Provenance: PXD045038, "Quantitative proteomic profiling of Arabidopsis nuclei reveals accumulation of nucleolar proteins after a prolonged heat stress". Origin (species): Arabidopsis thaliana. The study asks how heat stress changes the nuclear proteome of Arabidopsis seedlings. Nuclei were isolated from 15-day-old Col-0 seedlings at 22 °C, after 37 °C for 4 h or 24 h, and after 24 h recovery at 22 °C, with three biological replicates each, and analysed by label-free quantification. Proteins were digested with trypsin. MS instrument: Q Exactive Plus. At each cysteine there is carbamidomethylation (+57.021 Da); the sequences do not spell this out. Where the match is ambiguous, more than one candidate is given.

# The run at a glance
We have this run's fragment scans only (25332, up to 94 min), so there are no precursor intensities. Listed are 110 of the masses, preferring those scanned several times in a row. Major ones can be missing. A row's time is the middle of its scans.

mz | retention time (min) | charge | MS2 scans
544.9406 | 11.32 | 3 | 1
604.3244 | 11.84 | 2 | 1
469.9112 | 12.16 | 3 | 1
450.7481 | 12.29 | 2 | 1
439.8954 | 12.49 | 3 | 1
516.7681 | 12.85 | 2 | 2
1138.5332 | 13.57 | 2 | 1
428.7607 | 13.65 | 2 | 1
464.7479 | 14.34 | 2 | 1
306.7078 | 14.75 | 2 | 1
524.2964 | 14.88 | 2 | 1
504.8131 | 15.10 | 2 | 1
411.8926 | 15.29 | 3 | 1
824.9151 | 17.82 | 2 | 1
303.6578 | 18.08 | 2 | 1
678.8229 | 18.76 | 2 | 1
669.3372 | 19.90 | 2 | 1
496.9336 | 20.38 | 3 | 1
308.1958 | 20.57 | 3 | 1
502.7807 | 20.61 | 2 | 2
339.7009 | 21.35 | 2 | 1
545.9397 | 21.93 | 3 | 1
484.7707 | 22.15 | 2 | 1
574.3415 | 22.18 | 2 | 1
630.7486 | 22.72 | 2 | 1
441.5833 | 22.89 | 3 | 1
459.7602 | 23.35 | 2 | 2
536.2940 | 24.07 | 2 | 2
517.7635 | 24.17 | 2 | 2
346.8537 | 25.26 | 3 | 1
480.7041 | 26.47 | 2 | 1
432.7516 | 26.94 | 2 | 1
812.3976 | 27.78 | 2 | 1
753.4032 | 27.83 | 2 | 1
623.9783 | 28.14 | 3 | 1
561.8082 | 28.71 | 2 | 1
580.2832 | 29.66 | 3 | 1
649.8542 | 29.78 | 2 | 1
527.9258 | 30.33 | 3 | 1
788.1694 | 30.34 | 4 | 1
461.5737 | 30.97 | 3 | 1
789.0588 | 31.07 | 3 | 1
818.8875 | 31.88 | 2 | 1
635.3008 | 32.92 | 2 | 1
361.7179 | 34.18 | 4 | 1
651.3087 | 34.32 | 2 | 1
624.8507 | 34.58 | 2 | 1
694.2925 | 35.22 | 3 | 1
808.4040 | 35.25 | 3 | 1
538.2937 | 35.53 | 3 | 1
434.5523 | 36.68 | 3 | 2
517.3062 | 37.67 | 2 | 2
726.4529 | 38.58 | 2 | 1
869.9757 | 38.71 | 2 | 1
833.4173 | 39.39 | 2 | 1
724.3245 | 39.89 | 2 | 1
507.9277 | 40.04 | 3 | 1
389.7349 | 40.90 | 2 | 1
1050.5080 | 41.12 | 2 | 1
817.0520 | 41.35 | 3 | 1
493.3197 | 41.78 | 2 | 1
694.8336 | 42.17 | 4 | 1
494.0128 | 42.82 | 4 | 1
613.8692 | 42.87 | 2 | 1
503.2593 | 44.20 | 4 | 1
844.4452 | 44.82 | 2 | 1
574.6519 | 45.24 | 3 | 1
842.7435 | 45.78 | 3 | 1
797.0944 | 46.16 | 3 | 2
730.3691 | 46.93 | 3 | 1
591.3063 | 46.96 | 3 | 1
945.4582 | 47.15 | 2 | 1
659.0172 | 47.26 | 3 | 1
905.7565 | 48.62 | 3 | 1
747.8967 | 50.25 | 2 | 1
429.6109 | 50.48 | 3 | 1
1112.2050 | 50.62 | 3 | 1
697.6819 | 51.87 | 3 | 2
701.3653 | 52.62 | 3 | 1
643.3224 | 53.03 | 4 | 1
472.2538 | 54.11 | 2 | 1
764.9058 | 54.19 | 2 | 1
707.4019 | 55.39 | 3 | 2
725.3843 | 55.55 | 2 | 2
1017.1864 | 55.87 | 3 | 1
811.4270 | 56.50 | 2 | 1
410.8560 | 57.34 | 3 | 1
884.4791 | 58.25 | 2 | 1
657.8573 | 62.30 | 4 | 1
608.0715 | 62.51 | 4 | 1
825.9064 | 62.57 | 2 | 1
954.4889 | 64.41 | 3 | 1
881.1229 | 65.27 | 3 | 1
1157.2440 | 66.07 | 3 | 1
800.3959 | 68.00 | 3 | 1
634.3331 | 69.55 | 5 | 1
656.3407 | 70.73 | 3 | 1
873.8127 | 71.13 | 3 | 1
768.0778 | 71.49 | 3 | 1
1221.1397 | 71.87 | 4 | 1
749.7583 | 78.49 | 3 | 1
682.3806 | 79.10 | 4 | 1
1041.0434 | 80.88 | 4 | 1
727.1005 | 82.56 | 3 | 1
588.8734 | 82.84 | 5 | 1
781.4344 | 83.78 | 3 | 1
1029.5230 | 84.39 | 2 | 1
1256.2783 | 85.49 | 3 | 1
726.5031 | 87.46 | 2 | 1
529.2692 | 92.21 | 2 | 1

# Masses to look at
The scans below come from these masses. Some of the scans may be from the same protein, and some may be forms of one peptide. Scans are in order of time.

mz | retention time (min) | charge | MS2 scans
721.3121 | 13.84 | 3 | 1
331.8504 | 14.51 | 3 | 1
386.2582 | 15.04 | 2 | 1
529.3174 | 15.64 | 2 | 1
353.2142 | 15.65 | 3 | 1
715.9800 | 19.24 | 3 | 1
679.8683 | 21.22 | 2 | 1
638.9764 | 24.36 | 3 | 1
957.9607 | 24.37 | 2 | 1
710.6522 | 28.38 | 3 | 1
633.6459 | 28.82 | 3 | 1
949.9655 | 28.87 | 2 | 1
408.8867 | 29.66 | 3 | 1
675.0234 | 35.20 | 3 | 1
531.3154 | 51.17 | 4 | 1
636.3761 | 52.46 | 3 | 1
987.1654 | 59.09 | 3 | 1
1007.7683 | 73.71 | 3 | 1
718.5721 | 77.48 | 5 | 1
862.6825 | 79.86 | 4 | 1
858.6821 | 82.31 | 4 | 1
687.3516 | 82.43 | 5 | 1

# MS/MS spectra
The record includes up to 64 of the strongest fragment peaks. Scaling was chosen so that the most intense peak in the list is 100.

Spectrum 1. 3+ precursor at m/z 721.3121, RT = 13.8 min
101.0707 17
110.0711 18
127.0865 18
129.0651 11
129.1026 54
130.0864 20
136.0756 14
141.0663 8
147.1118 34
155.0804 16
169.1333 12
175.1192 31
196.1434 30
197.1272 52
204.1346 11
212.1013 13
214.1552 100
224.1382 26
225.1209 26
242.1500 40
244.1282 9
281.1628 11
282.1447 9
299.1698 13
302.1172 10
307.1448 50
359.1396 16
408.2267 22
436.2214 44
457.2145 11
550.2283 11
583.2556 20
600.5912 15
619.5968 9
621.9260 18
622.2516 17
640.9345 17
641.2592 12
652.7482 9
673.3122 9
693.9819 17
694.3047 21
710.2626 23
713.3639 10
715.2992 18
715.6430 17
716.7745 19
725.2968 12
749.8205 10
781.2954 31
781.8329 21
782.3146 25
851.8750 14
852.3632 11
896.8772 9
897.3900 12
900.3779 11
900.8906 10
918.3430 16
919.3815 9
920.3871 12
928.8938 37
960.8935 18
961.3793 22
Peptide matches: {"QLGPGM[+15.9949]IQQM[+15.9949]QHACNECK": "very strong"}
Peak annotations:
- a2, 214.1552
- y1-H2O, 129.1026
- y2, 307.1448
- b5-NH3, 436.2214
- b2, 242.1500
- y16-CH4SO 2+, 928.8938
- y1, 147.1118
- y6, 781.2954
- b2-H2O, 224.1382
- b2-NH3, 225.1209
- y5, 710.2626
- y12 2+, 781.8329
- b6-NH3, 583.2556
- y1-NH3, 130.0864
- y11-NH3 2+, 716.7745
- y15 3+, 621.9260
- parent-H2O 3+, 715.2992
- Imm-H, 110.0711
- y16 2+, 960.8935
- GP-CO internal, 127.0865
- parent-NH3 3+, 715.6430
- a1, 101.0707
- y16 3+, 640.9345
- y7, 918.3430
- GPGM[+15.9949] internal, 359.1396
- GP internal, 155.0804
- b3, 299.1698
- GPG internal, 212.1013
- y11 2+, 725.2968
- b3-H2O, 281.1628
- y4, 550.2283
- b7, 713.3639
- PGM[+15.9949] internal, 302.1172
- y10-NH3 2+, 652.7482
- b16-H2O 2+, 919.3815
- b3-NH3, 282.1447

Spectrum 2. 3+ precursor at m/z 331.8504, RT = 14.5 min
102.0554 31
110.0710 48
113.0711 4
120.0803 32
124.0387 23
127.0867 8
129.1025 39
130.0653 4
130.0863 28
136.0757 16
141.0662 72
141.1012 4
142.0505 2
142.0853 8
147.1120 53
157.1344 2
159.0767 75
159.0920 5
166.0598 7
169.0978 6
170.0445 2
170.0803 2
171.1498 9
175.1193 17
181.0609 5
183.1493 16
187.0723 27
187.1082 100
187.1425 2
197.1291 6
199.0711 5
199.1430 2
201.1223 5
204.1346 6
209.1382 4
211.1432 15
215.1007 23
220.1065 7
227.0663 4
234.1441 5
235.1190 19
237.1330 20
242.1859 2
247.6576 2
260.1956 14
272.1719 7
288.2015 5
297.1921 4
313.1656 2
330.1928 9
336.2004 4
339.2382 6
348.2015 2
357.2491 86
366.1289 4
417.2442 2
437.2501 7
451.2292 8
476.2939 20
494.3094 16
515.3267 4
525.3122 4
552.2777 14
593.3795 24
Peptide matches: {"GEDVVHPLK": "very strong"}
Peak annotations:
- y3, 357.2491
- a2, 159.0767
- y1, 147.1120
- Imm-H, 110.0710
- y1-H2O, 129.1025
- Imm-E, 102.0554
- y1-NH3, 130.0863
- b2, 187.0723
- y5, 593.3795
- y4-H2O, 476.2939
- y4, 494.3094
- y2, 260.1956
- DVVH internal, 451.2292
- y3-H2O, 339.2382
- y5 2+, 297.1921
- VVH internal, 336.2004
- y4 2+, 247.6576
- y2-H2O, 242.1859
- HPL internal, 348.2015

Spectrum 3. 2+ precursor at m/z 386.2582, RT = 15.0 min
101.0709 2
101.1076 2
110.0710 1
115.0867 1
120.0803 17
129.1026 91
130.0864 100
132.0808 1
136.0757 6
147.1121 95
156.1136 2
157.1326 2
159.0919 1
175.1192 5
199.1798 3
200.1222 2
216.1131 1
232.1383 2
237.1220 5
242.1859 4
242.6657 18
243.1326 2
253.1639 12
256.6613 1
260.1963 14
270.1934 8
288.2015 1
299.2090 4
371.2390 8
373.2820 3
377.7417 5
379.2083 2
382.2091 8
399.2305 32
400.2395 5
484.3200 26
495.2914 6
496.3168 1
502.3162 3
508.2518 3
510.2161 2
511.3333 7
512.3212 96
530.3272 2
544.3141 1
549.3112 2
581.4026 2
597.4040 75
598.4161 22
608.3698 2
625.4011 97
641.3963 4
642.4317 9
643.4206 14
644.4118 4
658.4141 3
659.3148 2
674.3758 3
Peptide matches: {"KLGNVIK": "strong"}
Peak annotations:
- y1-NH3, 130.0864
- b6, 625.4011
- b5, 512.3212
- y1, 147.1121
- y1-H2O, 129.1026
- a6, 597.4040
- a5, 484.3200
- y2, 260.1963
- y6, 643.4206
- b5-NH3, 495.2914
- parent-NH3 2+, 377.7417
- b3, 299.2090
- b2, 242.1859
- y5, 530.3272
- a1, 101.1076
- b6-NH3, 608.3698
- b5 2+, 256.6613

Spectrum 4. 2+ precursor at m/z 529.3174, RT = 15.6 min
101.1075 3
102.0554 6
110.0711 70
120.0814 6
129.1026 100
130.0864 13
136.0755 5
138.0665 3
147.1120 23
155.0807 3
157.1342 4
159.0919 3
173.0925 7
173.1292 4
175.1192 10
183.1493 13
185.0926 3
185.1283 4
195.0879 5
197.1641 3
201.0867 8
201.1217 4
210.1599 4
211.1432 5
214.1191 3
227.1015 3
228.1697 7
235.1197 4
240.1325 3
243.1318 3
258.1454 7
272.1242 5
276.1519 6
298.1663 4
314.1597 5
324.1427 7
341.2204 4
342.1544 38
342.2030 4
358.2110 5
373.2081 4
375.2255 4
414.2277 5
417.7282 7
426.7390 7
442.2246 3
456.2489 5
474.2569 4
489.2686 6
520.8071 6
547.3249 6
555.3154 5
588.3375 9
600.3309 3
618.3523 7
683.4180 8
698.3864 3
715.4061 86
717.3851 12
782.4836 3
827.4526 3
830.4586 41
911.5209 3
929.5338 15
Peptide matches: {"KVLEVNVEK": "very strong"}
Peak annotations:
- y1-H2O, 129.1026
- y7, 830.4586
- y1, 147.1120
- y8, 929.5338
- y1-NH3, 130.0864
- y6, 717.3851
- y5, 588.3375
- b6, 683.4180
- b2, 228.1697
- y2-H2O, 258.1454
- Imm-E, 102.0554
- y4, 489.2686
- parent-NH3 2+, 520.8071
- y2, 276.1519
- LEVN internal, 456.2489
- b2-NH3, 211.1432
- y3, 375.2255
- b6 2+, 342.2030
- b2-H2O, 210.1599
- a1, 101.1075
- b8, 911.5209
- b7, 782.4836

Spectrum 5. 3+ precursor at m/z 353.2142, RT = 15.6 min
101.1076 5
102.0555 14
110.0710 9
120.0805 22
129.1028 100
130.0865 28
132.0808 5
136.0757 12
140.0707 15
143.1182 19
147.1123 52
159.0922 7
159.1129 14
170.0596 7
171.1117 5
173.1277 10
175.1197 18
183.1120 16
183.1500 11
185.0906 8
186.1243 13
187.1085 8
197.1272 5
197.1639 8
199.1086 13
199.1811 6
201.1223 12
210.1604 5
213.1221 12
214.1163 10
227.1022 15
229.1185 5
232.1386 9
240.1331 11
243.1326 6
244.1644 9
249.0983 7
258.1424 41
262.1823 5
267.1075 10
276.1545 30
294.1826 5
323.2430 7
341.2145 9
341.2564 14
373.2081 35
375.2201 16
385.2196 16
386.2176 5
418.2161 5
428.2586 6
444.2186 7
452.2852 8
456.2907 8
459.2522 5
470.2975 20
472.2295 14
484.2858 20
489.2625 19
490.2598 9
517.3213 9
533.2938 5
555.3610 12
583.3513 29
The same neutral mass as scan 4, at another charge and at about the same time. Recurring here: scan 4's y1, y2, y3 and y4.
Peptide matches: {"KVLEVNVEK": "very strong"}
Peak annotations:
- y1-H2O, 129.1028
- y1, 147.1123
- y2-H2O, 258.1424
- y2, 276.1545
- y1-NH3, 130.0865
- b4, 470.2975
- y4, 489.2625
- y3, 375.2201
- b3, 341.2564
- Imm-E, 102.0555
- b4-H2O, 452.2852
- b3-H2O, 323.2430
- a1, 101.1076
- b2-H2O, 210.1604

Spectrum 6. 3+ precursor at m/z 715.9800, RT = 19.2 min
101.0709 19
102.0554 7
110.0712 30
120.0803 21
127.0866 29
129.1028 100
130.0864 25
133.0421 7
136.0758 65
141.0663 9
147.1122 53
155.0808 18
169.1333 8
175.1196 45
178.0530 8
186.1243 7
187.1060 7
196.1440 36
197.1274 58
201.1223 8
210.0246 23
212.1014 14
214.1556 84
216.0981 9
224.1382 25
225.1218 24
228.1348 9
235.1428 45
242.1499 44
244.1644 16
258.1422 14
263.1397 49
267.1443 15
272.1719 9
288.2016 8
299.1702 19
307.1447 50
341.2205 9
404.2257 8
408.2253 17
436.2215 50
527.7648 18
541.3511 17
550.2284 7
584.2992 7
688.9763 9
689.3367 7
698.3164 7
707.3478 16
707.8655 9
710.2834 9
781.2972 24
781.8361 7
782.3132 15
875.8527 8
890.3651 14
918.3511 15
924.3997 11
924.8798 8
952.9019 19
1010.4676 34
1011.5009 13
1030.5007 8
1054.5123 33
Against scan 1, this peptide measures about 16.00 Da lighter. Shared peaks include scan 1's b2, b3, y1, y2, y4, y6, y7 and y12 2+. Shifted by that mass, divided by the ion's charge: scan 1's y16 2+ to 952.9019.
Peptide matches: {"QLGPGMIQQM[+15.9949]QHACNECK": "strong", "QLGPGM[+15.9949]IQQMQHACNECK": "very weak"}
The peaks do not settle the modification site.
Peak annotations (top candidate):
- y1-H2O, 129.1028
- a2, 214.1556
- y1, 147.1122
- y2, 307.1447
- b5-NH3, 436.2215
- b2, 242.1499
- Imm-H, 110.0712
- b2-H2O, 224.1382
- y1-NH3, 130.0864
- y6, 781.2972
- b2-NH3, 225.1218
- a1, 101.0709
- y16 2+, 952.9019
- b3, 299.1702
- y7, 918.3511
- GPG internal, 212.1014
- y15 2+, 924.3997
- y14 2+, 875.8527
- y12 2+, 781.8361
- y4, 550.2284
- Imm-C(cam), 133.0421
- Imm-E, 102.0554

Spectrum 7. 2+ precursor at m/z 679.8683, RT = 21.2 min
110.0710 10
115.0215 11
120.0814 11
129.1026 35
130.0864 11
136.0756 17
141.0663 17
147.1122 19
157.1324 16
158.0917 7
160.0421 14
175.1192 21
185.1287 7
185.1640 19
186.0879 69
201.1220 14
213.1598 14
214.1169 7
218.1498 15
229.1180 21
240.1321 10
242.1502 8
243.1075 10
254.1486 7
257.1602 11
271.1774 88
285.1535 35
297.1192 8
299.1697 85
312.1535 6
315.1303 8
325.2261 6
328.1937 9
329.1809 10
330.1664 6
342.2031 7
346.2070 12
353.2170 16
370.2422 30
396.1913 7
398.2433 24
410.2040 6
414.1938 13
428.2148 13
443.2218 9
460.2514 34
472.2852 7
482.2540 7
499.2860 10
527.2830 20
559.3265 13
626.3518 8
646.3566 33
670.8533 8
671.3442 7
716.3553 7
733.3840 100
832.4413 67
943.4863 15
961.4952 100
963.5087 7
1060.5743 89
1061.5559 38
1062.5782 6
Peptide matches: {"GGAIVEVSSVNQAK": "very strong"}
Peak annotations:
- y7, 733.3840
- y9, 961.4952
- y10, 1060.5743
- a4, 271.1774
- b4, 299.1697
- b3, 186.0879
- y8, 832.4413
- y1-H2O, 129.1026
- y4, 460.2514
- y6, 646.3566
- a5, 370.2422
- b5, 398.2433
- VE internal, 229.1180
- b6, 527.2830
- y1, 147.1122
- IV-CO internal, 185.1640
- AI-CO internal, 157.1324
- y2, 218.1498
- y9-H2O, 943.4863
- y2-NH3, 201.1220
- IV internal, 213.1598
- y5, 559.3265
- y3, 346.2070
- y1-NH3, 130.0864
- y3-NH3, 329.1809
- a6, 499.2860
- NQ internal, 243.1075
- y4-NH3, 443.2218
- parent-H2O 2+, 670.8533
- b7, 626.3518
- GAI internal, 242.1502
- parent-NH3 2+, 671.3442
- AI internal, 185.1287
- IVE internal, 342.2031
- y7-NH3, 716.3553
- VN internal, 214.1169
- a3, 158.0917

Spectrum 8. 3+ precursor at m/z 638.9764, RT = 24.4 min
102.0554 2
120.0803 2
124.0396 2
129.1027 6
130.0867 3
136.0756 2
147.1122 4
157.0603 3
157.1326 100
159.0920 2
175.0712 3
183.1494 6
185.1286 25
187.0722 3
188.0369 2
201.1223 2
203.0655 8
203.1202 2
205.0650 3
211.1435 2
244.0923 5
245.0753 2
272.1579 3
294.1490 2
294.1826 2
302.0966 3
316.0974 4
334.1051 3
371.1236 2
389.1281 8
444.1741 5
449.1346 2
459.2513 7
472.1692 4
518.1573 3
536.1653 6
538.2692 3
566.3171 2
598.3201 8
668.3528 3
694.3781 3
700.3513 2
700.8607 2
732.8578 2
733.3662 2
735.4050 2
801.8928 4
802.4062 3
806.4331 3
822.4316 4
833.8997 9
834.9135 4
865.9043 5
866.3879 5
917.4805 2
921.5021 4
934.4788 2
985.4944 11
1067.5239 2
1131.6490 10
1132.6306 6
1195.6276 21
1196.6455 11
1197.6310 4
Peptide matches: {"AISDEGM[+15.9949]PIYQRPFM[+15.9949]K": "very strong"}
Peak annotations:
- a2, 157.1326
- b2, 185.1286
- y9, 1195.6276
- y7, 985.4944
- y14-CH4SO 2+, 833.8997
- SD internal, 203.0655
- y9 2+, 598.3201
- SDEG internal, 389.1281
- PI-CO internal, 183.1494
- y1-H2O, 129.1027
- y14 2+, 865.9043
- y1, 147.1122
- EGM[+15.9949]-H2O internal, 316.0974
- y7-CH4SO, 921.5021
- y6, 822.4316
- DEG internal, 302.0966
- y1-NH3, 130.0867
- GM[+15.9949] internal, 205.0650
- y5, 694.3781
- b3, 272.1579
- y11-CH4SO 2+, 668.3528
- y4, 538.2692
- SD-CO internal, 175.0712
- EGM[+15.9949] internal, 334.1051
- EG internal, 187.0722
- Imm-Y, 136.0756
- DEGM[+15.9949] internal, 449.1346
- Imm-F, 120.0803
- y9-CH4SO 2+, 566.3171
- Imm-E, 102.0554
- IS internal, 201.1223
- PI internal, 211.1435
- DE internal, 245.0753
- y11 2+, 700.3513
- y2, 294.1490

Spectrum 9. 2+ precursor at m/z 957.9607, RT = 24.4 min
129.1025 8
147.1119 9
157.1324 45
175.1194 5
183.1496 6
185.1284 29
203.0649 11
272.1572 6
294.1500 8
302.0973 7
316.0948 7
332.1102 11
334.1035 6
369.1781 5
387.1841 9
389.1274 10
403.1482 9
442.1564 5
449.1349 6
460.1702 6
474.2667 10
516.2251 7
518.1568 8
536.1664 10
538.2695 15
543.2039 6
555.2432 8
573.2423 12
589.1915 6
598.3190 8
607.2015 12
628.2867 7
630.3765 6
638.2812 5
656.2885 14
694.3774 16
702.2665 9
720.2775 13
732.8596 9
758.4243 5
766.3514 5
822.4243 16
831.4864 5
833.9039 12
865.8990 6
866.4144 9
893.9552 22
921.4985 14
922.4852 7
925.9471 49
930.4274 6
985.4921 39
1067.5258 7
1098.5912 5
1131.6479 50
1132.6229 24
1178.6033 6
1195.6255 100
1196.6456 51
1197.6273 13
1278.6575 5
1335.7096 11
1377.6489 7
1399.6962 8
The same neutral mass as scan 8, in a different charge state and at about the same time. Shared peaks include that scan's y2, y4, y5, y6, y7, y9, y9 2+ and y14 2+.
Peptide matches: {"AISDEGM[+15.9949]PIYQRPFM[+15.9949]K": "very strong"}
Peak annotations:
- y9, 1195.6255
- a2, 157.1324
- y7, 985.4921
- b2, 185.1284
- y6, 822.4243
- y5, 694.3774
- y4, 538.2695
- y7-CH4SO, 921.4985
- b7-CH4SO, 656.2885
- b7, 720.2775
- b6, 573.2423
- y14-CH4SO 2+, 833.9039
- SDE internal, 332.1102
- SD internal, 203.0649
- SDEG internal, 389.1274
- y1, 147.1119
- b4, 387.1841
- b7-H2O, 702.2665
- b6-H2O, 555.2432
- y1-H2O, 129.1025
- y9 2+, 598.3190
- y11, 1399.6962
- y2, 294.1500
- DEG internal, 302.0973
- b5, 516.2251
- b12, 1377.6489
- b3, 272.1572
- y5-CH4SO, 630.3765
- y9-NH3, 1178.6033
- DEGM[+15.9949] internal, 449.1349
- y14 2+, 865.8990
- b9, 930.4274
- y8, 1098.5912
- y10-CH4SO, 1278.6575
- b4-H2O, 369.1781

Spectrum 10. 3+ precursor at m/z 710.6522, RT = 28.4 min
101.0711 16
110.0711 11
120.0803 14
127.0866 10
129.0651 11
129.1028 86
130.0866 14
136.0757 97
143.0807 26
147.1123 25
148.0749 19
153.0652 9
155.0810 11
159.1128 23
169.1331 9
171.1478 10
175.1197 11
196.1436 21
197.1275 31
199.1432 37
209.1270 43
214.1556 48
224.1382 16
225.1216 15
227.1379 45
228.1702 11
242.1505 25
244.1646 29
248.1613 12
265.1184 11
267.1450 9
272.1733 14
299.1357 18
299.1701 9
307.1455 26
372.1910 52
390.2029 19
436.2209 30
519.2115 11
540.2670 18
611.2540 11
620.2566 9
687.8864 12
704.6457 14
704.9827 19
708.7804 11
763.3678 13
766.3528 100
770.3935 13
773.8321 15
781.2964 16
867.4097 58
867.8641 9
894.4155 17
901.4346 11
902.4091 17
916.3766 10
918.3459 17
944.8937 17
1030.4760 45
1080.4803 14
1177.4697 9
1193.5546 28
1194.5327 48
Relative to scan 6, the neutral mass is about 15.98 Da lighter. The peaks in common include that scan's b2, b3, y1, y2, y6 and y7. Moved by the same mass, divided by the ion's charge: scan 6's y12 2+ to 773.8321, y14 2+ to 867.8641, y16 2+ to 944.8937.
Peptide matches: {"QLGPGMIQQMQHACNECK": "very strong"}
Peak annotations:
- y1-H2O, 129.1028
- a2, 214.1556
- b5-NH3, 436.2209
- y2, 307.1455
- b2, 242.1505
- y1, 147.1123
- parent-NH3 3+, 704.9827
- y7, 918.3459
- y16 2+, 944.8937
- y6, 781.2964
- a1, 101.0711
- b2-H2O, 224.1382
- b2-NH3, 225.1216
- y12 2+, 773.8321
- y1-NH3, 130.0866
- parent-H2O 3+, 704.6457
- Imm-H, 110.0711
- y11-NH3 2+, 708.7804
- y15 2+, 916.3766
- y9, 1177.4697
- y14 2+, 867.8641
- b3, 299.1701

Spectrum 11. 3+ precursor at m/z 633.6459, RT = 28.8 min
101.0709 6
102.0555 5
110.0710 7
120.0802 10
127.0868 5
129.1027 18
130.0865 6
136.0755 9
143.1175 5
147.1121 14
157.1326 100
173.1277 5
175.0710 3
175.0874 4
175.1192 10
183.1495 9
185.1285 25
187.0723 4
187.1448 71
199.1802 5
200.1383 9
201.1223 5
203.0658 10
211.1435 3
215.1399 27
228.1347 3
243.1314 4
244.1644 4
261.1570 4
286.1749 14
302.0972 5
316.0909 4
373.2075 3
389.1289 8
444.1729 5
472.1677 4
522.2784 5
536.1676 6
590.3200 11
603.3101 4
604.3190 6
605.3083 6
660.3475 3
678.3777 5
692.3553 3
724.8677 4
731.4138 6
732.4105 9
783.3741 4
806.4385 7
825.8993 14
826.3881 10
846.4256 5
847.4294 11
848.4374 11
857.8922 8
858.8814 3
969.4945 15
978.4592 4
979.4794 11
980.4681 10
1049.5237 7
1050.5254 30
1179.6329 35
Against scan 9, this peptide measures about 15.99 Da lighter. The peaks in common include scan 9's b2 and y1. Moved by the same mass: scan 9's y4 to 522.2784, y5 to 678.3777, y6 to 806.4385, y7 to 969.4945, y9 to 1179.6329.
Peptide matches: {"AISDEGM[+15.9949]PIYQRPFMK": "very strong"}
Peak annotations:
- a2, 157.1326
- y9, 1179.6329
- b2, 185.1285
- y1-H2O, 129.1027
- y7, 969.4945
- y14-CH4SO 2+, 825.8993
- y1, 147.1121
- y9 2+, 590.3200
- Imm-F, 120.0802
- Imm-Y, 136.0755
- y14 2+, 857.8922
- SDEG internal, 389.1289
- y6, 806.4385
- y1-NH3, 130.0865
- Imm-Q, 101.0709
- y4, 522.2784
- Imm-E, 102.0555
- y5, 678.3777
- DEG internal, 302.0972
- a3, 244.1644
- y11 2+, 692.3553
- y11-CH4SO 2+, 660.3475

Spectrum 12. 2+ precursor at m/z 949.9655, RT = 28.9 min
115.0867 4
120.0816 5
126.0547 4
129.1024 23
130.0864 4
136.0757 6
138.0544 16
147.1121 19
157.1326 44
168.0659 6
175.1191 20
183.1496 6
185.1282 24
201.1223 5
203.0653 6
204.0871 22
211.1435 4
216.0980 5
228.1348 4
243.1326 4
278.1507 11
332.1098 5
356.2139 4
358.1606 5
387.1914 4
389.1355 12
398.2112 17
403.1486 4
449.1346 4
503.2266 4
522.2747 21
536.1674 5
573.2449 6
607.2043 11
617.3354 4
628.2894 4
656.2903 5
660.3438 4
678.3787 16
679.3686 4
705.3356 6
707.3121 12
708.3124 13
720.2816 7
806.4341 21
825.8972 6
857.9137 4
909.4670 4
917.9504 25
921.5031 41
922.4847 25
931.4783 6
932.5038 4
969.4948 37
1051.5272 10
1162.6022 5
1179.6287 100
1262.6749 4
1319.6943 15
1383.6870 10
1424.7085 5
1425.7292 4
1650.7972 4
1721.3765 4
Same neutral mass as scan 11, in a different charge state and at about the same time. Recurring here: that scan's b2, y1, y4, y5, y6, y7 and y9.
Peptide matches: {"AISDEGM[+15.9949]PIYQRPFMK": "very strong"}
Peak annotations:
- y9, 1179.6287
- a2, 157.1326
- y7, 969.4948
- b2, 185.1282
- y1-H2O, 129.1024
- y4, 522.2747
- y6, 806.4341
- y1, 147.1121
- y5, 678.3787
- y11-CH4SO, 1319.6943
- y2, 278.1507
- y11, 1383.6870
- b7, 720.2816
- SD internal, 203.0653
- b6, 573.2449
- y14-CH4SO 2+, 825.8972
- PI-CO internal, 183.1496
- Imm-Y, 136.0757
- y9-NH3, 1162.6022
- b7-CH4SO, 656.2903
- IS internal, 201.1223
- Imm-F, 120.0816
- SDE internal, 332.1098
- y14-CH4SO, 1650.7972
- y10-CH4SO, 1262.6749
- y1-NH3, 130.0864
- y14 2+, 857.9137
- DEGM[+15.9949] internal, 449.1346
- PI internal, 211.1435
- b4, 387.1914

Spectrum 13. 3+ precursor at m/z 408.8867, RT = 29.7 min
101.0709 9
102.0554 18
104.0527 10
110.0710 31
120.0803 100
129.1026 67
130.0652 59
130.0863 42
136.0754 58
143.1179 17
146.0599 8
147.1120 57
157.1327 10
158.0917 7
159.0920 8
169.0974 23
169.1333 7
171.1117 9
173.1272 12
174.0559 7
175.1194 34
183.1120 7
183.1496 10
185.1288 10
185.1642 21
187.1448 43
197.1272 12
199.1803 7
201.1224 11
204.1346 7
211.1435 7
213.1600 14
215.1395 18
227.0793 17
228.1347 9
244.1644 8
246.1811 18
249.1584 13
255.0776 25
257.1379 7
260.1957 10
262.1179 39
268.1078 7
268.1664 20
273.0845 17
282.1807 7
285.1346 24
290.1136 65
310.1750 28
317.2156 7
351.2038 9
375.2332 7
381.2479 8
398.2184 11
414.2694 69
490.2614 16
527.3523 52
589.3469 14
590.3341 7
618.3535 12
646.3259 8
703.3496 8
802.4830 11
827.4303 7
Peptide matches: {"LFHAAEFVYK": "strong"}
Peak annotations:
- Imm-F, 120.0803
- y1-H2O, 129.1026
- Imm-Y, 136.0754
- y1, 147.1120
- y1-NH3, 130.0863
- Imm-H, 110.0710
- y2, 310.1750
- Imm-E, 102.0554
- b3, 398.2184
- y7, 827.4303

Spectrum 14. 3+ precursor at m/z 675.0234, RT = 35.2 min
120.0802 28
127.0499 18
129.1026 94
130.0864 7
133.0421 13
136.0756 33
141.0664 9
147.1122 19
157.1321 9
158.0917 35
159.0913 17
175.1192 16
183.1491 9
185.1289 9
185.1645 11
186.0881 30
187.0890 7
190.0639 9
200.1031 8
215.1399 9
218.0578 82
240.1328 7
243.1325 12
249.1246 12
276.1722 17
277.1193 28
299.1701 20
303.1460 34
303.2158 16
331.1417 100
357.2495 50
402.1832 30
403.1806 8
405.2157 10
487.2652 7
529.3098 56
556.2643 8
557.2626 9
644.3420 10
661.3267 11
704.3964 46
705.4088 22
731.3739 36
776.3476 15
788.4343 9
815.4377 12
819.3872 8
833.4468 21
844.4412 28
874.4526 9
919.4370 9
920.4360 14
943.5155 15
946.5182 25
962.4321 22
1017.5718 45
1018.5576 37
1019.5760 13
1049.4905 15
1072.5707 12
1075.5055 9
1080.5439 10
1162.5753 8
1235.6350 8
Peptide matches: {"FKELAQAYEVLSDPEKR": "very strong"}
Peak annotations:
- y4, 529.3098
- y6, 731.3739
- y1-NH3, 158.0917
- Imm-Y, 136.0756
- Imm-F, 120.0802
- b2, 276.1722
- y2, 303.2158
- y1, 175.1192
- y9, 1072.5707
- b3, 405.2157
- b9, 1080.5439
- y5, 644.3420
- y15 2+, 874.4526
- b7, 788.4343
- y10, 1235.6350
- b10-NH3, 1162.5753

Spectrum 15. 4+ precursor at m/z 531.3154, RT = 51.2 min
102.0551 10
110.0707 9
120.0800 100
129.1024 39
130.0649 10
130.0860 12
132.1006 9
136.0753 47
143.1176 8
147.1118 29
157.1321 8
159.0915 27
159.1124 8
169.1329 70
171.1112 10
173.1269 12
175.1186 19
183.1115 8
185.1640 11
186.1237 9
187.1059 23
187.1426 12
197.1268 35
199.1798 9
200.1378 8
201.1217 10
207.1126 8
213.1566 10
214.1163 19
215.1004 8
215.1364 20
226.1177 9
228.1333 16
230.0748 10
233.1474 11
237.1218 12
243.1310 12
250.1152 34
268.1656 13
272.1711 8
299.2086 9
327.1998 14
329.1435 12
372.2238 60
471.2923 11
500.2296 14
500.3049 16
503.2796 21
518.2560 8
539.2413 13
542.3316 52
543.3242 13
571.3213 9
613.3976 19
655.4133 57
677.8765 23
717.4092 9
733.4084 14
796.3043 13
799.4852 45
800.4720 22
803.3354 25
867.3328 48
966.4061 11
Peptide matches: {"SKLAAAILGGVDNIWIKPGAK": "strong"}
Peak annotations:
- y4, 372.2238
- b7, 655.4133
- b6, 542.3316
- y7, 799.4852
- y1-H2O, 129.1024
- y1, 147.1118
- Imm-W, 159.0915
- y13 2+, 677.8765
- y6, 613.3976
- AAA internal, 214.1163
- LGG internal, 228.1333
- LAAA internal, 327.1998
- y1-NH3, 130.0860
- VDN internal, 329.1435
- b5, 471.2923
- y2-NH3, 201.1217
- PGA internal, 226.1177
- y10 2+, 571.3213
- y2-H2O, 200.1378

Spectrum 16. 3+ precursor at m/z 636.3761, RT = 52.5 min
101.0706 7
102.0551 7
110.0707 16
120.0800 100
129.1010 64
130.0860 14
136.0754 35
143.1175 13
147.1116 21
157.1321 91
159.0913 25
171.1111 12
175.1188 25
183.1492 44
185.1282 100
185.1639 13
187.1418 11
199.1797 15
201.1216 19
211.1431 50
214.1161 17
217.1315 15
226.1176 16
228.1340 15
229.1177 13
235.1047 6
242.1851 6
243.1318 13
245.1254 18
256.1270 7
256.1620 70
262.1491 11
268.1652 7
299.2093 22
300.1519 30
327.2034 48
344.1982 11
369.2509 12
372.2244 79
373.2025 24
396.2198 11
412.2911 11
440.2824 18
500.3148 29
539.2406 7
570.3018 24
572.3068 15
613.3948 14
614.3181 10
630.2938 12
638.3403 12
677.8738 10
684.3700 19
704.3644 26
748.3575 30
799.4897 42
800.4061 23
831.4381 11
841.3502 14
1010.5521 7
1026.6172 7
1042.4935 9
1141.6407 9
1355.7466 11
Compared with scan 15, this peptide measures about 215.13 Da lighter. Shared peaks include that scan's y1, y4, y6, y7 and y13 2+. Moved by the same mass: scan 15's b5 to 256.1620 (b3 here), b6 to 327.2034 (b4 here), b7 to 440.2824 (b5 here).
Peptide matches: {"LAAAILGGVDNIWIKPGAK": "very strong"}
Peak annotations:
- b2, 185.1282
- a2, 157.1321
- y4, 372.2244
- b3, 256.1620
- y1-H2O, 129.1010
- b4, 327.2034
- y7, 799.4897
- y5, 500.3148
- Imm-W, 159.0913
- a4, 299.2093
- y1, 147.1116
- y2-NH3, 201.1216
- b5, 440.2824
- AAA internal, 214.1161
- PGA internal, 226.1176
- LGG internal, 228.1340
- y6, 613.3948
- y1-NH3, 130.0860
- AAIL internal, 369.2509
- a5, 412.2911
- y13 2+, 677.8738
- y10, 1141.6407
- y9, 1026.6172

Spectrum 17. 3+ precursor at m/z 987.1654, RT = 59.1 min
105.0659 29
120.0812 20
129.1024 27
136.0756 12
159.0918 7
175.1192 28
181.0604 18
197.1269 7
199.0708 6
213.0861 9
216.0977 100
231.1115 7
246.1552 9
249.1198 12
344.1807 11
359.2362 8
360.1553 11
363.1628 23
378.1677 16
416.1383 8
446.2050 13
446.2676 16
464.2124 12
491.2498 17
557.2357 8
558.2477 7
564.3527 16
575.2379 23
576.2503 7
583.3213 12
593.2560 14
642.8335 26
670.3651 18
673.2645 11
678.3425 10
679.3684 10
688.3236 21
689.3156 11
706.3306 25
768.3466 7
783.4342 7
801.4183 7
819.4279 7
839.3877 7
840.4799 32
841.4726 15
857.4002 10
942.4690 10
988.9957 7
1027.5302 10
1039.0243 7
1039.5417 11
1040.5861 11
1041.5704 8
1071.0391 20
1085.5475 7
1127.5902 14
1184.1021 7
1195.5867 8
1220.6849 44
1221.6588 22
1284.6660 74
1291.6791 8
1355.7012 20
Peptide matches: {"SQFTELISGLGDQDLAPM[+15.9949]SLGLSHSLAR": "very strong"}
Peak annotations:
- b2, 216.0977
- y12, 1284.6660
- y8, 840.4799
- y1, 175.1192
- y12 2+, 642.8335
- b6, 706.3306
- b3, 363.1628
- b5-H2O, 575.2379
- b6-H2O, 688.3236
- y21 2+, 1071.0391
- y13, 1355.7012
- Imm-F, 120.0812
- y6, 670.3651
- FTEL internal, 491.2498
- y4, 446.2676
- FTE internal, 378.1677
- b5, 593.2560
- y22 2+, 1127.5902
- b4-H2O, 446.2050
- y5, 583.3213
- b4, 464.2124
- b6-NH3, 689.3156
- TEL internal, 344.1807
- y10, 1040.5861
- FTE-H2O internal, 360.1553
- y18 2+, 942.4690
- a6, 678.3425
- y20 2+, 1027.5302
- y2, 246.1552
- y3, 359.2362
- GDQD internal, 416.1383
- y23 2+, 1184.1021
- y7, 783.4342
- b7, 819.4279
- b7-H2O, 801.4183
- b2-NH3, 199.0708

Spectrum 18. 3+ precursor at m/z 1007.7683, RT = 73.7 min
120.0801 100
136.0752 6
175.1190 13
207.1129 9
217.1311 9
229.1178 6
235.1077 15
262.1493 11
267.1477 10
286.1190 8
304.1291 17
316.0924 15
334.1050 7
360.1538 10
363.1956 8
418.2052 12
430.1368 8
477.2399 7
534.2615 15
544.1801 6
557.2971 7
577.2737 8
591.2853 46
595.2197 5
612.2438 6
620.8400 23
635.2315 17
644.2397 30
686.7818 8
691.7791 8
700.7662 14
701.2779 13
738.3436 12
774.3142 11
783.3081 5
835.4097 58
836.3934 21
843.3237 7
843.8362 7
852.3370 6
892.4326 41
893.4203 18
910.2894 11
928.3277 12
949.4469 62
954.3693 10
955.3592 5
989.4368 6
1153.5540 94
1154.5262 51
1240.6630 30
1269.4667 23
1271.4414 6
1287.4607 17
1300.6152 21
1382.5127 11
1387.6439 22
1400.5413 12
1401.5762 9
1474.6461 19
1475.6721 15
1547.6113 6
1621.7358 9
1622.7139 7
Peptide matches: {"EGM[+15.9949]GGGGGGHDPFDIFSSFFGGGPFGGNTSR": "very strong"}
Peak annotations:
- Imm-F, 120.0801
- y12, 1153.5540
- y10, 949.4469
- y8, 835.4097
- y6, 591.2853
- y9, 892.4326
- b14 2+, 644.2397
- b14-H2O, 1269.4667
- y14, 1387.6439
- y13, 1300.6152
- y15, 1474.6461
- b14-H2O 2+, 635.2315
- b14, 1287.4607
- y5, 534.2615
- b3-H2O, 316.0924
- FS internal, 235.1077
- y1, 175.1190
- b15, 1400.5413
- y8 2+, 418.2052
- b11, 928.3277
- y7, 738.3436
- y2, 262.1493
- b16 2+, 774.3142
- DPF internal, 360.1538
- FS-CO internal, 207.1129
- y16, 1621.7358
- y12 2+, 577.2737
- b15-H2O 2+, 691.7791
- y3, 363.1956
- b5-H2O, 430.1368
- y4, 477.2399
- b3, 334.1050
- DI internal, 229.1178
- b7-H2O, 544.1801
- b18-H2O 2+, 852.3370
- y11-NH3, 989.4368
- b16, 1547.6113

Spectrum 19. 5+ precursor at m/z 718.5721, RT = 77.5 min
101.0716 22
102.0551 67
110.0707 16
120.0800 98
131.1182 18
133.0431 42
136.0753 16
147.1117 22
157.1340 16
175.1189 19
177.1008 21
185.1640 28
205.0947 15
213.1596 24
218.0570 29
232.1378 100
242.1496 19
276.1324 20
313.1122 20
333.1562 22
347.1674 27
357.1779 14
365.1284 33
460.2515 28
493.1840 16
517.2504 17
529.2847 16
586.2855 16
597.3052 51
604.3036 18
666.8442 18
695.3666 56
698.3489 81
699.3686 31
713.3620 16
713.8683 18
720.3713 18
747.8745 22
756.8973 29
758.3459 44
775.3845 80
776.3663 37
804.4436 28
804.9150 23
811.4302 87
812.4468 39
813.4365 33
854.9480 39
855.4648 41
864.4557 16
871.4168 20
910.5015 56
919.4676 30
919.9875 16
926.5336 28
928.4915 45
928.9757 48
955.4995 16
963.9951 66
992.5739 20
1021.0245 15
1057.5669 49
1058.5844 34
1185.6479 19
Peptide matches: {"RKGEDLFVEHTLSLTEALCGFQFVLTHLDGR": "very strong"}
Peak annotations:
- y2, 232.1378
- Imm-F, 120.0800
- y7, 811.4302
- y6, 698.3489
- y13 2+, 775.3845
- Imm-E, 102.0551
- b17 2+, 963.9951
- y8, 910.5015
- y12 2+, 695.3666
- y5, 597.3052
- y9, 1057.5669
- b16 2+, 928.4915
- Imm-C(cam), 133.0431
- b15-H2O 2+, 854.9480
- b14 2+, 813.4365
- b6, 699.3686
- b16-H2O 2+, 919.4676
- CG internal, 218.0570
- b13 2+, 756.8973
- VL-CO internal, 185.1640
- b14-H2O 2+, 804.4436
- y4, 460.2515
- y3, 347.1674
- VL internal, 213.1596
- b14-NH3 2+, 804.9150
- b13-H2O 2+, 747.8745
- Imm-Q, 101.0716
- GF-CO internal, 177.1008
- FQ internal, 276.1324
- y1, 175.1189
- y10, 1185.6479
- b12 2+ isotope, 713.8683
- y11 2+, 666.8442
- y13 3+, 517.2504
- Imm-H, 110.0707
- y9 2+, 529.2847
- CGFQ internal, 493.1840
- b5, 586.2855
- b17-NH3 2+, 955.4995
- b12 2+, 713.3620
- GF internal, 205.0947

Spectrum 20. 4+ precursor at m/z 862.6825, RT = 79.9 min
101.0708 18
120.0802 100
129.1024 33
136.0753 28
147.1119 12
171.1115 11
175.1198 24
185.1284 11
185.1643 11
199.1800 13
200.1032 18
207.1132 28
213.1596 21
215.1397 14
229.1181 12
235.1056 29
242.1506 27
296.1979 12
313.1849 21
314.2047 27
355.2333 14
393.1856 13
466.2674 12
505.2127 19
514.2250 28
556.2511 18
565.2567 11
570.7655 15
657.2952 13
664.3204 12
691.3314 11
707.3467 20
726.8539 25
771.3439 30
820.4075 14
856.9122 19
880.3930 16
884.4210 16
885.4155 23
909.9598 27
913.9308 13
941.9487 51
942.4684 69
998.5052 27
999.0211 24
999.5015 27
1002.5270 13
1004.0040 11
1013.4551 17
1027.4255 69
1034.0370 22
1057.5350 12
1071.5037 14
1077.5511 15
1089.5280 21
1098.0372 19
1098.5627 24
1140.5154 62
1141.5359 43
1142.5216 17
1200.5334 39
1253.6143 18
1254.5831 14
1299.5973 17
Peptide matches: {"FSSDKVDTM[+15.9949]IIQAIGLLDDLDKELNTYAM[+15.9949]R": "very strong"}
Peak annotations:
- Imm-F, 120.0802
- b9, 1027.4255
- b10, 1140.5154
- y16 2+, 941.9487
- y9, 1141.5359
- y6, 771.3439
- b2, 235.1056
- a2, 207.1132
- b9 2+, 514.2250
- Imm-Y, 136.0753
- y16-CH4SO 2+, 909.9598
- y17 2+, 998.5052
- b13 2+, 726.8539
- y1, 175.1198
- y18 2+, 1034.0370
- IQA internal, 313.1849
- y19-NH3 2+, 1089.5280
- y14 2+, 856.9122
- b9-H2O 2+, 505.2127
- y19 2+, 1098.0372
- Imm-Q, 101.0708
- b11, 1253.6143
- QA internal, 200.1032
- y4, 556.2511
- y8, 1013.4551
- b8, 880.3930
- y7, 884.4210
- b10 2+, 570.7655
- IIQ internal, 355.2333
- y3, 393.1856
- y5, 657.2952
- LD internal, 229.1181
- b6, 664.3204
- AI internal, 185.1284
- b12 2+, 691.3314
- IG internal, 171.1115
- b5, 565.2567

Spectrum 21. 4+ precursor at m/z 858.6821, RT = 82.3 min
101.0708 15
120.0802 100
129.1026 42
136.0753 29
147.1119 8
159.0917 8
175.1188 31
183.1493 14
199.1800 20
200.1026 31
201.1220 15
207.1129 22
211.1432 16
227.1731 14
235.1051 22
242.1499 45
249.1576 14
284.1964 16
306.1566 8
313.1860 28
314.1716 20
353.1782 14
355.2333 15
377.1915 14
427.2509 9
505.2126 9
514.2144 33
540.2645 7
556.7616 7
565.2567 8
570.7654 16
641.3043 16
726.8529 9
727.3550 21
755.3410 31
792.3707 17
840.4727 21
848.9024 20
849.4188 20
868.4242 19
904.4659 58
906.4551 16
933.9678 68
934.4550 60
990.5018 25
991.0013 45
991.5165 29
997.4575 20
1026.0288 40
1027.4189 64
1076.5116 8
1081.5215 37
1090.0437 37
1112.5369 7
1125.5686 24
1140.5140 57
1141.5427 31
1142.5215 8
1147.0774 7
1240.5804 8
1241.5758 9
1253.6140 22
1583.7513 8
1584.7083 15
Relative to scan 20, this peptide measures about 16.00 Da lighter. Shared peaks include scan 20's b5, b9, b9 2+, b10, b10 2+, b11, b13 2+ and y1. Shifted by that mass: scan 20's y3 to 377.1915, y5 to 641.3043, y6 to 755.3410, y7 to 868.4242, y8 to 997.4575.
Peptide matches: {"FSSDKVDTM[+15.9949]IIQAIGLLDDLDKELNTYAMR": "very strong"}
Peak annotations:
- Imm-F, 120.0802
- y16 2+, 933.9678
- b9, 1027.4189
- b10, 1140.5140
- IQ internal, 242.1499
- y17 2+ isotope, 991.0013
- y18 2+, 1026.0288
- y19-NH3 2+, 1081.5215
- y19 2+, 1090.0437
- b9 2+, 514.2144
- y1, 175.1188
- y6, 755.3410
- QA internal, 200.1026
- Imm-Y, 136.0753
- IQA internal, 313.1860
- y17 2+, 990.5018
- y9, 1125.5686
- b2, 235.1051
- a2, 207.1129
- b11, 1253.6140
- y8, 997.4575
- II-CO internal, 199.1800
- y14 2+, 848.9024
- y7, 868.4242
- y13 2+, 792.3707
- b10 2+, 570.7654
- IGL internal, 284.1964
- y5, 641.3043
- IIQ internal, 355.2333
- Imm-Q, 101.0708
- y3, 377.1915
- II internal, 227.1731
- y10 isotope, 1241.5758
- b13 2+, 726.8529
- b9-H2O 2+, 505.2126
- y10, 1240.5804
- y2, 306.1566
- b10-CH4SO, 1076.5116
- y13, 1583.7513
- b5, 565.2567
- y4, 540.2645

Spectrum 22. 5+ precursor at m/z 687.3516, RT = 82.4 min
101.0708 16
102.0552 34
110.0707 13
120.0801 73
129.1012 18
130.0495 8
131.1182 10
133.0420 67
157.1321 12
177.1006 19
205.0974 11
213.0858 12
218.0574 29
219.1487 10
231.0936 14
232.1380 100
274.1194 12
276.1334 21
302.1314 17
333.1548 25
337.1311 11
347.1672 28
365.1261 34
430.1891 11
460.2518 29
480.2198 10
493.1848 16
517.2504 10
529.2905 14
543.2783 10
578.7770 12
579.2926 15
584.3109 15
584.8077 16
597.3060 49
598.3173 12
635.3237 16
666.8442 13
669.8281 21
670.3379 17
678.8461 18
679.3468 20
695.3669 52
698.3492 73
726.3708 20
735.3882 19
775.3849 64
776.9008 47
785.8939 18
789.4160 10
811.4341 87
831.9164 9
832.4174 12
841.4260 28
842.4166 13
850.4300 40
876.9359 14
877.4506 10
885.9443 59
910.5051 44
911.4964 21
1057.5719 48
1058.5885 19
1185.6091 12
Compared with scan 19, the neutral mass is about 156.10 Da lighter. Recurring here: scan 19's y7, y8, y9, y9 2+, y11 2+, y12 2+, y13 2+ and y13 3+. Shifted by that mass, divided by the ion's charge: scan 19's b5 to 430.1891 (b4 here), b6 to 543.2783 (b5 here), b12 2+ to 635.3237 (b11 2+ here), b13 2+ to 678.8461 (b12 2+ here), b14 2+ to 735.3882 (b13 2+ here).
Peptide matches: {"KGEDLFVEHTLSLTEALCGFQFVLTHLDGR": "very strong"}
Peak annotations:
- y2, 232.1380
- y7, 811.4341
- y6, 698.3492
- Imm-F, 120.0801
- Imm-C(cam), 133.0420
- y13 2+, 775.3849
- b16 2+, 885.9443
- y12 2+, 695.3669
- y5, 597.3060
- y9, 1057.5719
- b14-H2O 2+, 776.9008
- y8, 910.5051
- b15 2+, 850.4300
- CGF internal, 365.1261
- Imm-E, 102.0552
- y4, 460.2518
- CG internal, 218.0574
- b15-H2O 2+, 841.4260
- y3, 347.1672
- GFQ internal, 333.1548
- FQ internal, 276.1334
- b12-H2O 2+, 669.8281
- b12 2+ isotope, 679.3468
- b13-H2O 2+, 726.3708
- GF-CO internal, 177.1006
- b13 2+, 735.3882
- b12 2+, 678.8461
- b14 2+, 785.8939
- b12-NH3 2+, 670.3379
- TEA internal, 302.1314
- y10-NH3 2+, 584.8077
- Imm-Q, 101.0708
- CGFQ internal, 493.1848
- b11 2+, 635.3237
- y10-H2O 2+, 584.3109
- y5-H2O, 579.2926
- b16-H2O 2+, 876.9359
- y9 2+, 529.2905
- y11 2+, 666.8442
- Imm-H, 110.0707
- y10, 1185.6091
- y14 2+ isotope, 832.4174
- LC internal, 274.1194
- b10 2+, 578.7770
- GF internal, 205.0974
- b4, 430.1891
- b5, 543.2783
- y13 3+, 517.2504
- b16-NH3 2+, 877.4506
- GFQF internal, 480.2198
- b7, 789.4160
- y14 2+, 831.9164

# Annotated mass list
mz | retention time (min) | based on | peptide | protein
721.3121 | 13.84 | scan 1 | QLGPGM[+15.9949]IQQM[+15.9949]QHACNECK | ATJ3
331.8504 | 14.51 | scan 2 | GEDVVHPLK | ATJ3 (or a close relative)
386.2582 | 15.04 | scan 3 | KLGNVIK | NOP5-2
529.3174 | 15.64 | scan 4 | KVLEVNVEK | ATJ3 (or a close relative)
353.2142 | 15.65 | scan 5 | KVLEVNVEK | ATJ3 (or a close relative)
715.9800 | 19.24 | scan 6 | QLGPGMIQQM[+15.9949]QHACNECK (site uncertain) | ATJ3
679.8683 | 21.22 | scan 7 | GGAIVEVSSVNQAK | PDX12
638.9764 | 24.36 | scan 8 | AISDEGM[+15.9949]PIYQRPFM[+15.9949]K | ATJ3 (or a close relative)
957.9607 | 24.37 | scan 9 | AISDEGM[+15.9949]PIYQRPFM[+15.9949]K | ATJ3 (or a close relative)
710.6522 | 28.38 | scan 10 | QLGPGMIQQMQHACNECK | ATJ3
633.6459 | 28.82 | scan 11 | AISDEGM[+15.9949]PIYQRPFMK | ATJ3 (or a close relative)
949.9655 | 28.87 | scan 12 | AISDEGM[+15.9949]PIYQRPFMK | ATJ3 (or a close relative)
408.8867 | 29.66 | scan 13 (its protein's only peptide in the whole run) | LFHAAEFVYK | SE (rests on one peptide)
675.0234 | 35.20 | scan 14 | FKELAQAYEVLSDPEKR | ATJ3 (or a close relative)
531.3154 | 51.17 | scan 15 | SKLAAAILGGVDNIWIKPGAK | FIB1 (or a close relative)
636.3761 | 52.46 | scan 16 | LAAAILGGVDNIWIKPGAK | FIB1 (or a close relative)
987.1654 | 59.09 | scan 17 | SQFTELISGLGDQDLAPM[+15.9949]SLGLSHSLAR | NOP5-2
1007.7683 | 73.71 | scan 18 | EGM[+15.9949]GGGGGGHDPFDIFSSFFGGGPFGGNTSR | ATJ3
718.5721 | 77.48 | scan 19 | RKGEDLFVEHTLSLTEALCGFQFVLTHLDGR | ATJ3
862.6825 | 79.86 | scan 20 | FSSDKVDTM[+15.9949]IIQAIGLLDDLDKELNTYAM[+15.9949]R | NOP5-2 (or a close relative)
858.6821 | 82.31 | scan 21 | FSSDKVDTM[+15.9949]IIQAIGLLDDLDKELNTYAMR | NOP5-2 (or a close relative)
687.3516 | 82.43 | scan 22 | KGEDLFVEHTLSLTEALCGFQFVLTHLDGR | ATJ3

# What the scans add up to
- Scans 1, 2, 4, 5, 6, 8, 9, 10, 11, 12, 14, 18, 19 and 22: 8 peptides of Chaperone protein dnaJ 3 (ATJ3, Q94AW8). These scans cover residues 52-68, 81-111, 118-126, 178-195, 220-228, 267-297 and 316-331 of its 420 residues. 4 of the peptides could also come from a close relative.
- Scans 3, 17, 20 and 21: 3 peptides of Probable nucleolar protein 5-2 (NOP5-2, Q9MAB3). These scans cover residues 92-98, 120-147 and 152-181 of its 533 residues. 1 of the peptides could also come from a close relative.
- Scans 15 and 16: 2 peptides of rRNA 2'-O-methyltransferase fibrillarin 1 (FIB1, Q9FEF8). These scans cover residues 126-146 of its 308 residues. Each could also come from a close relative.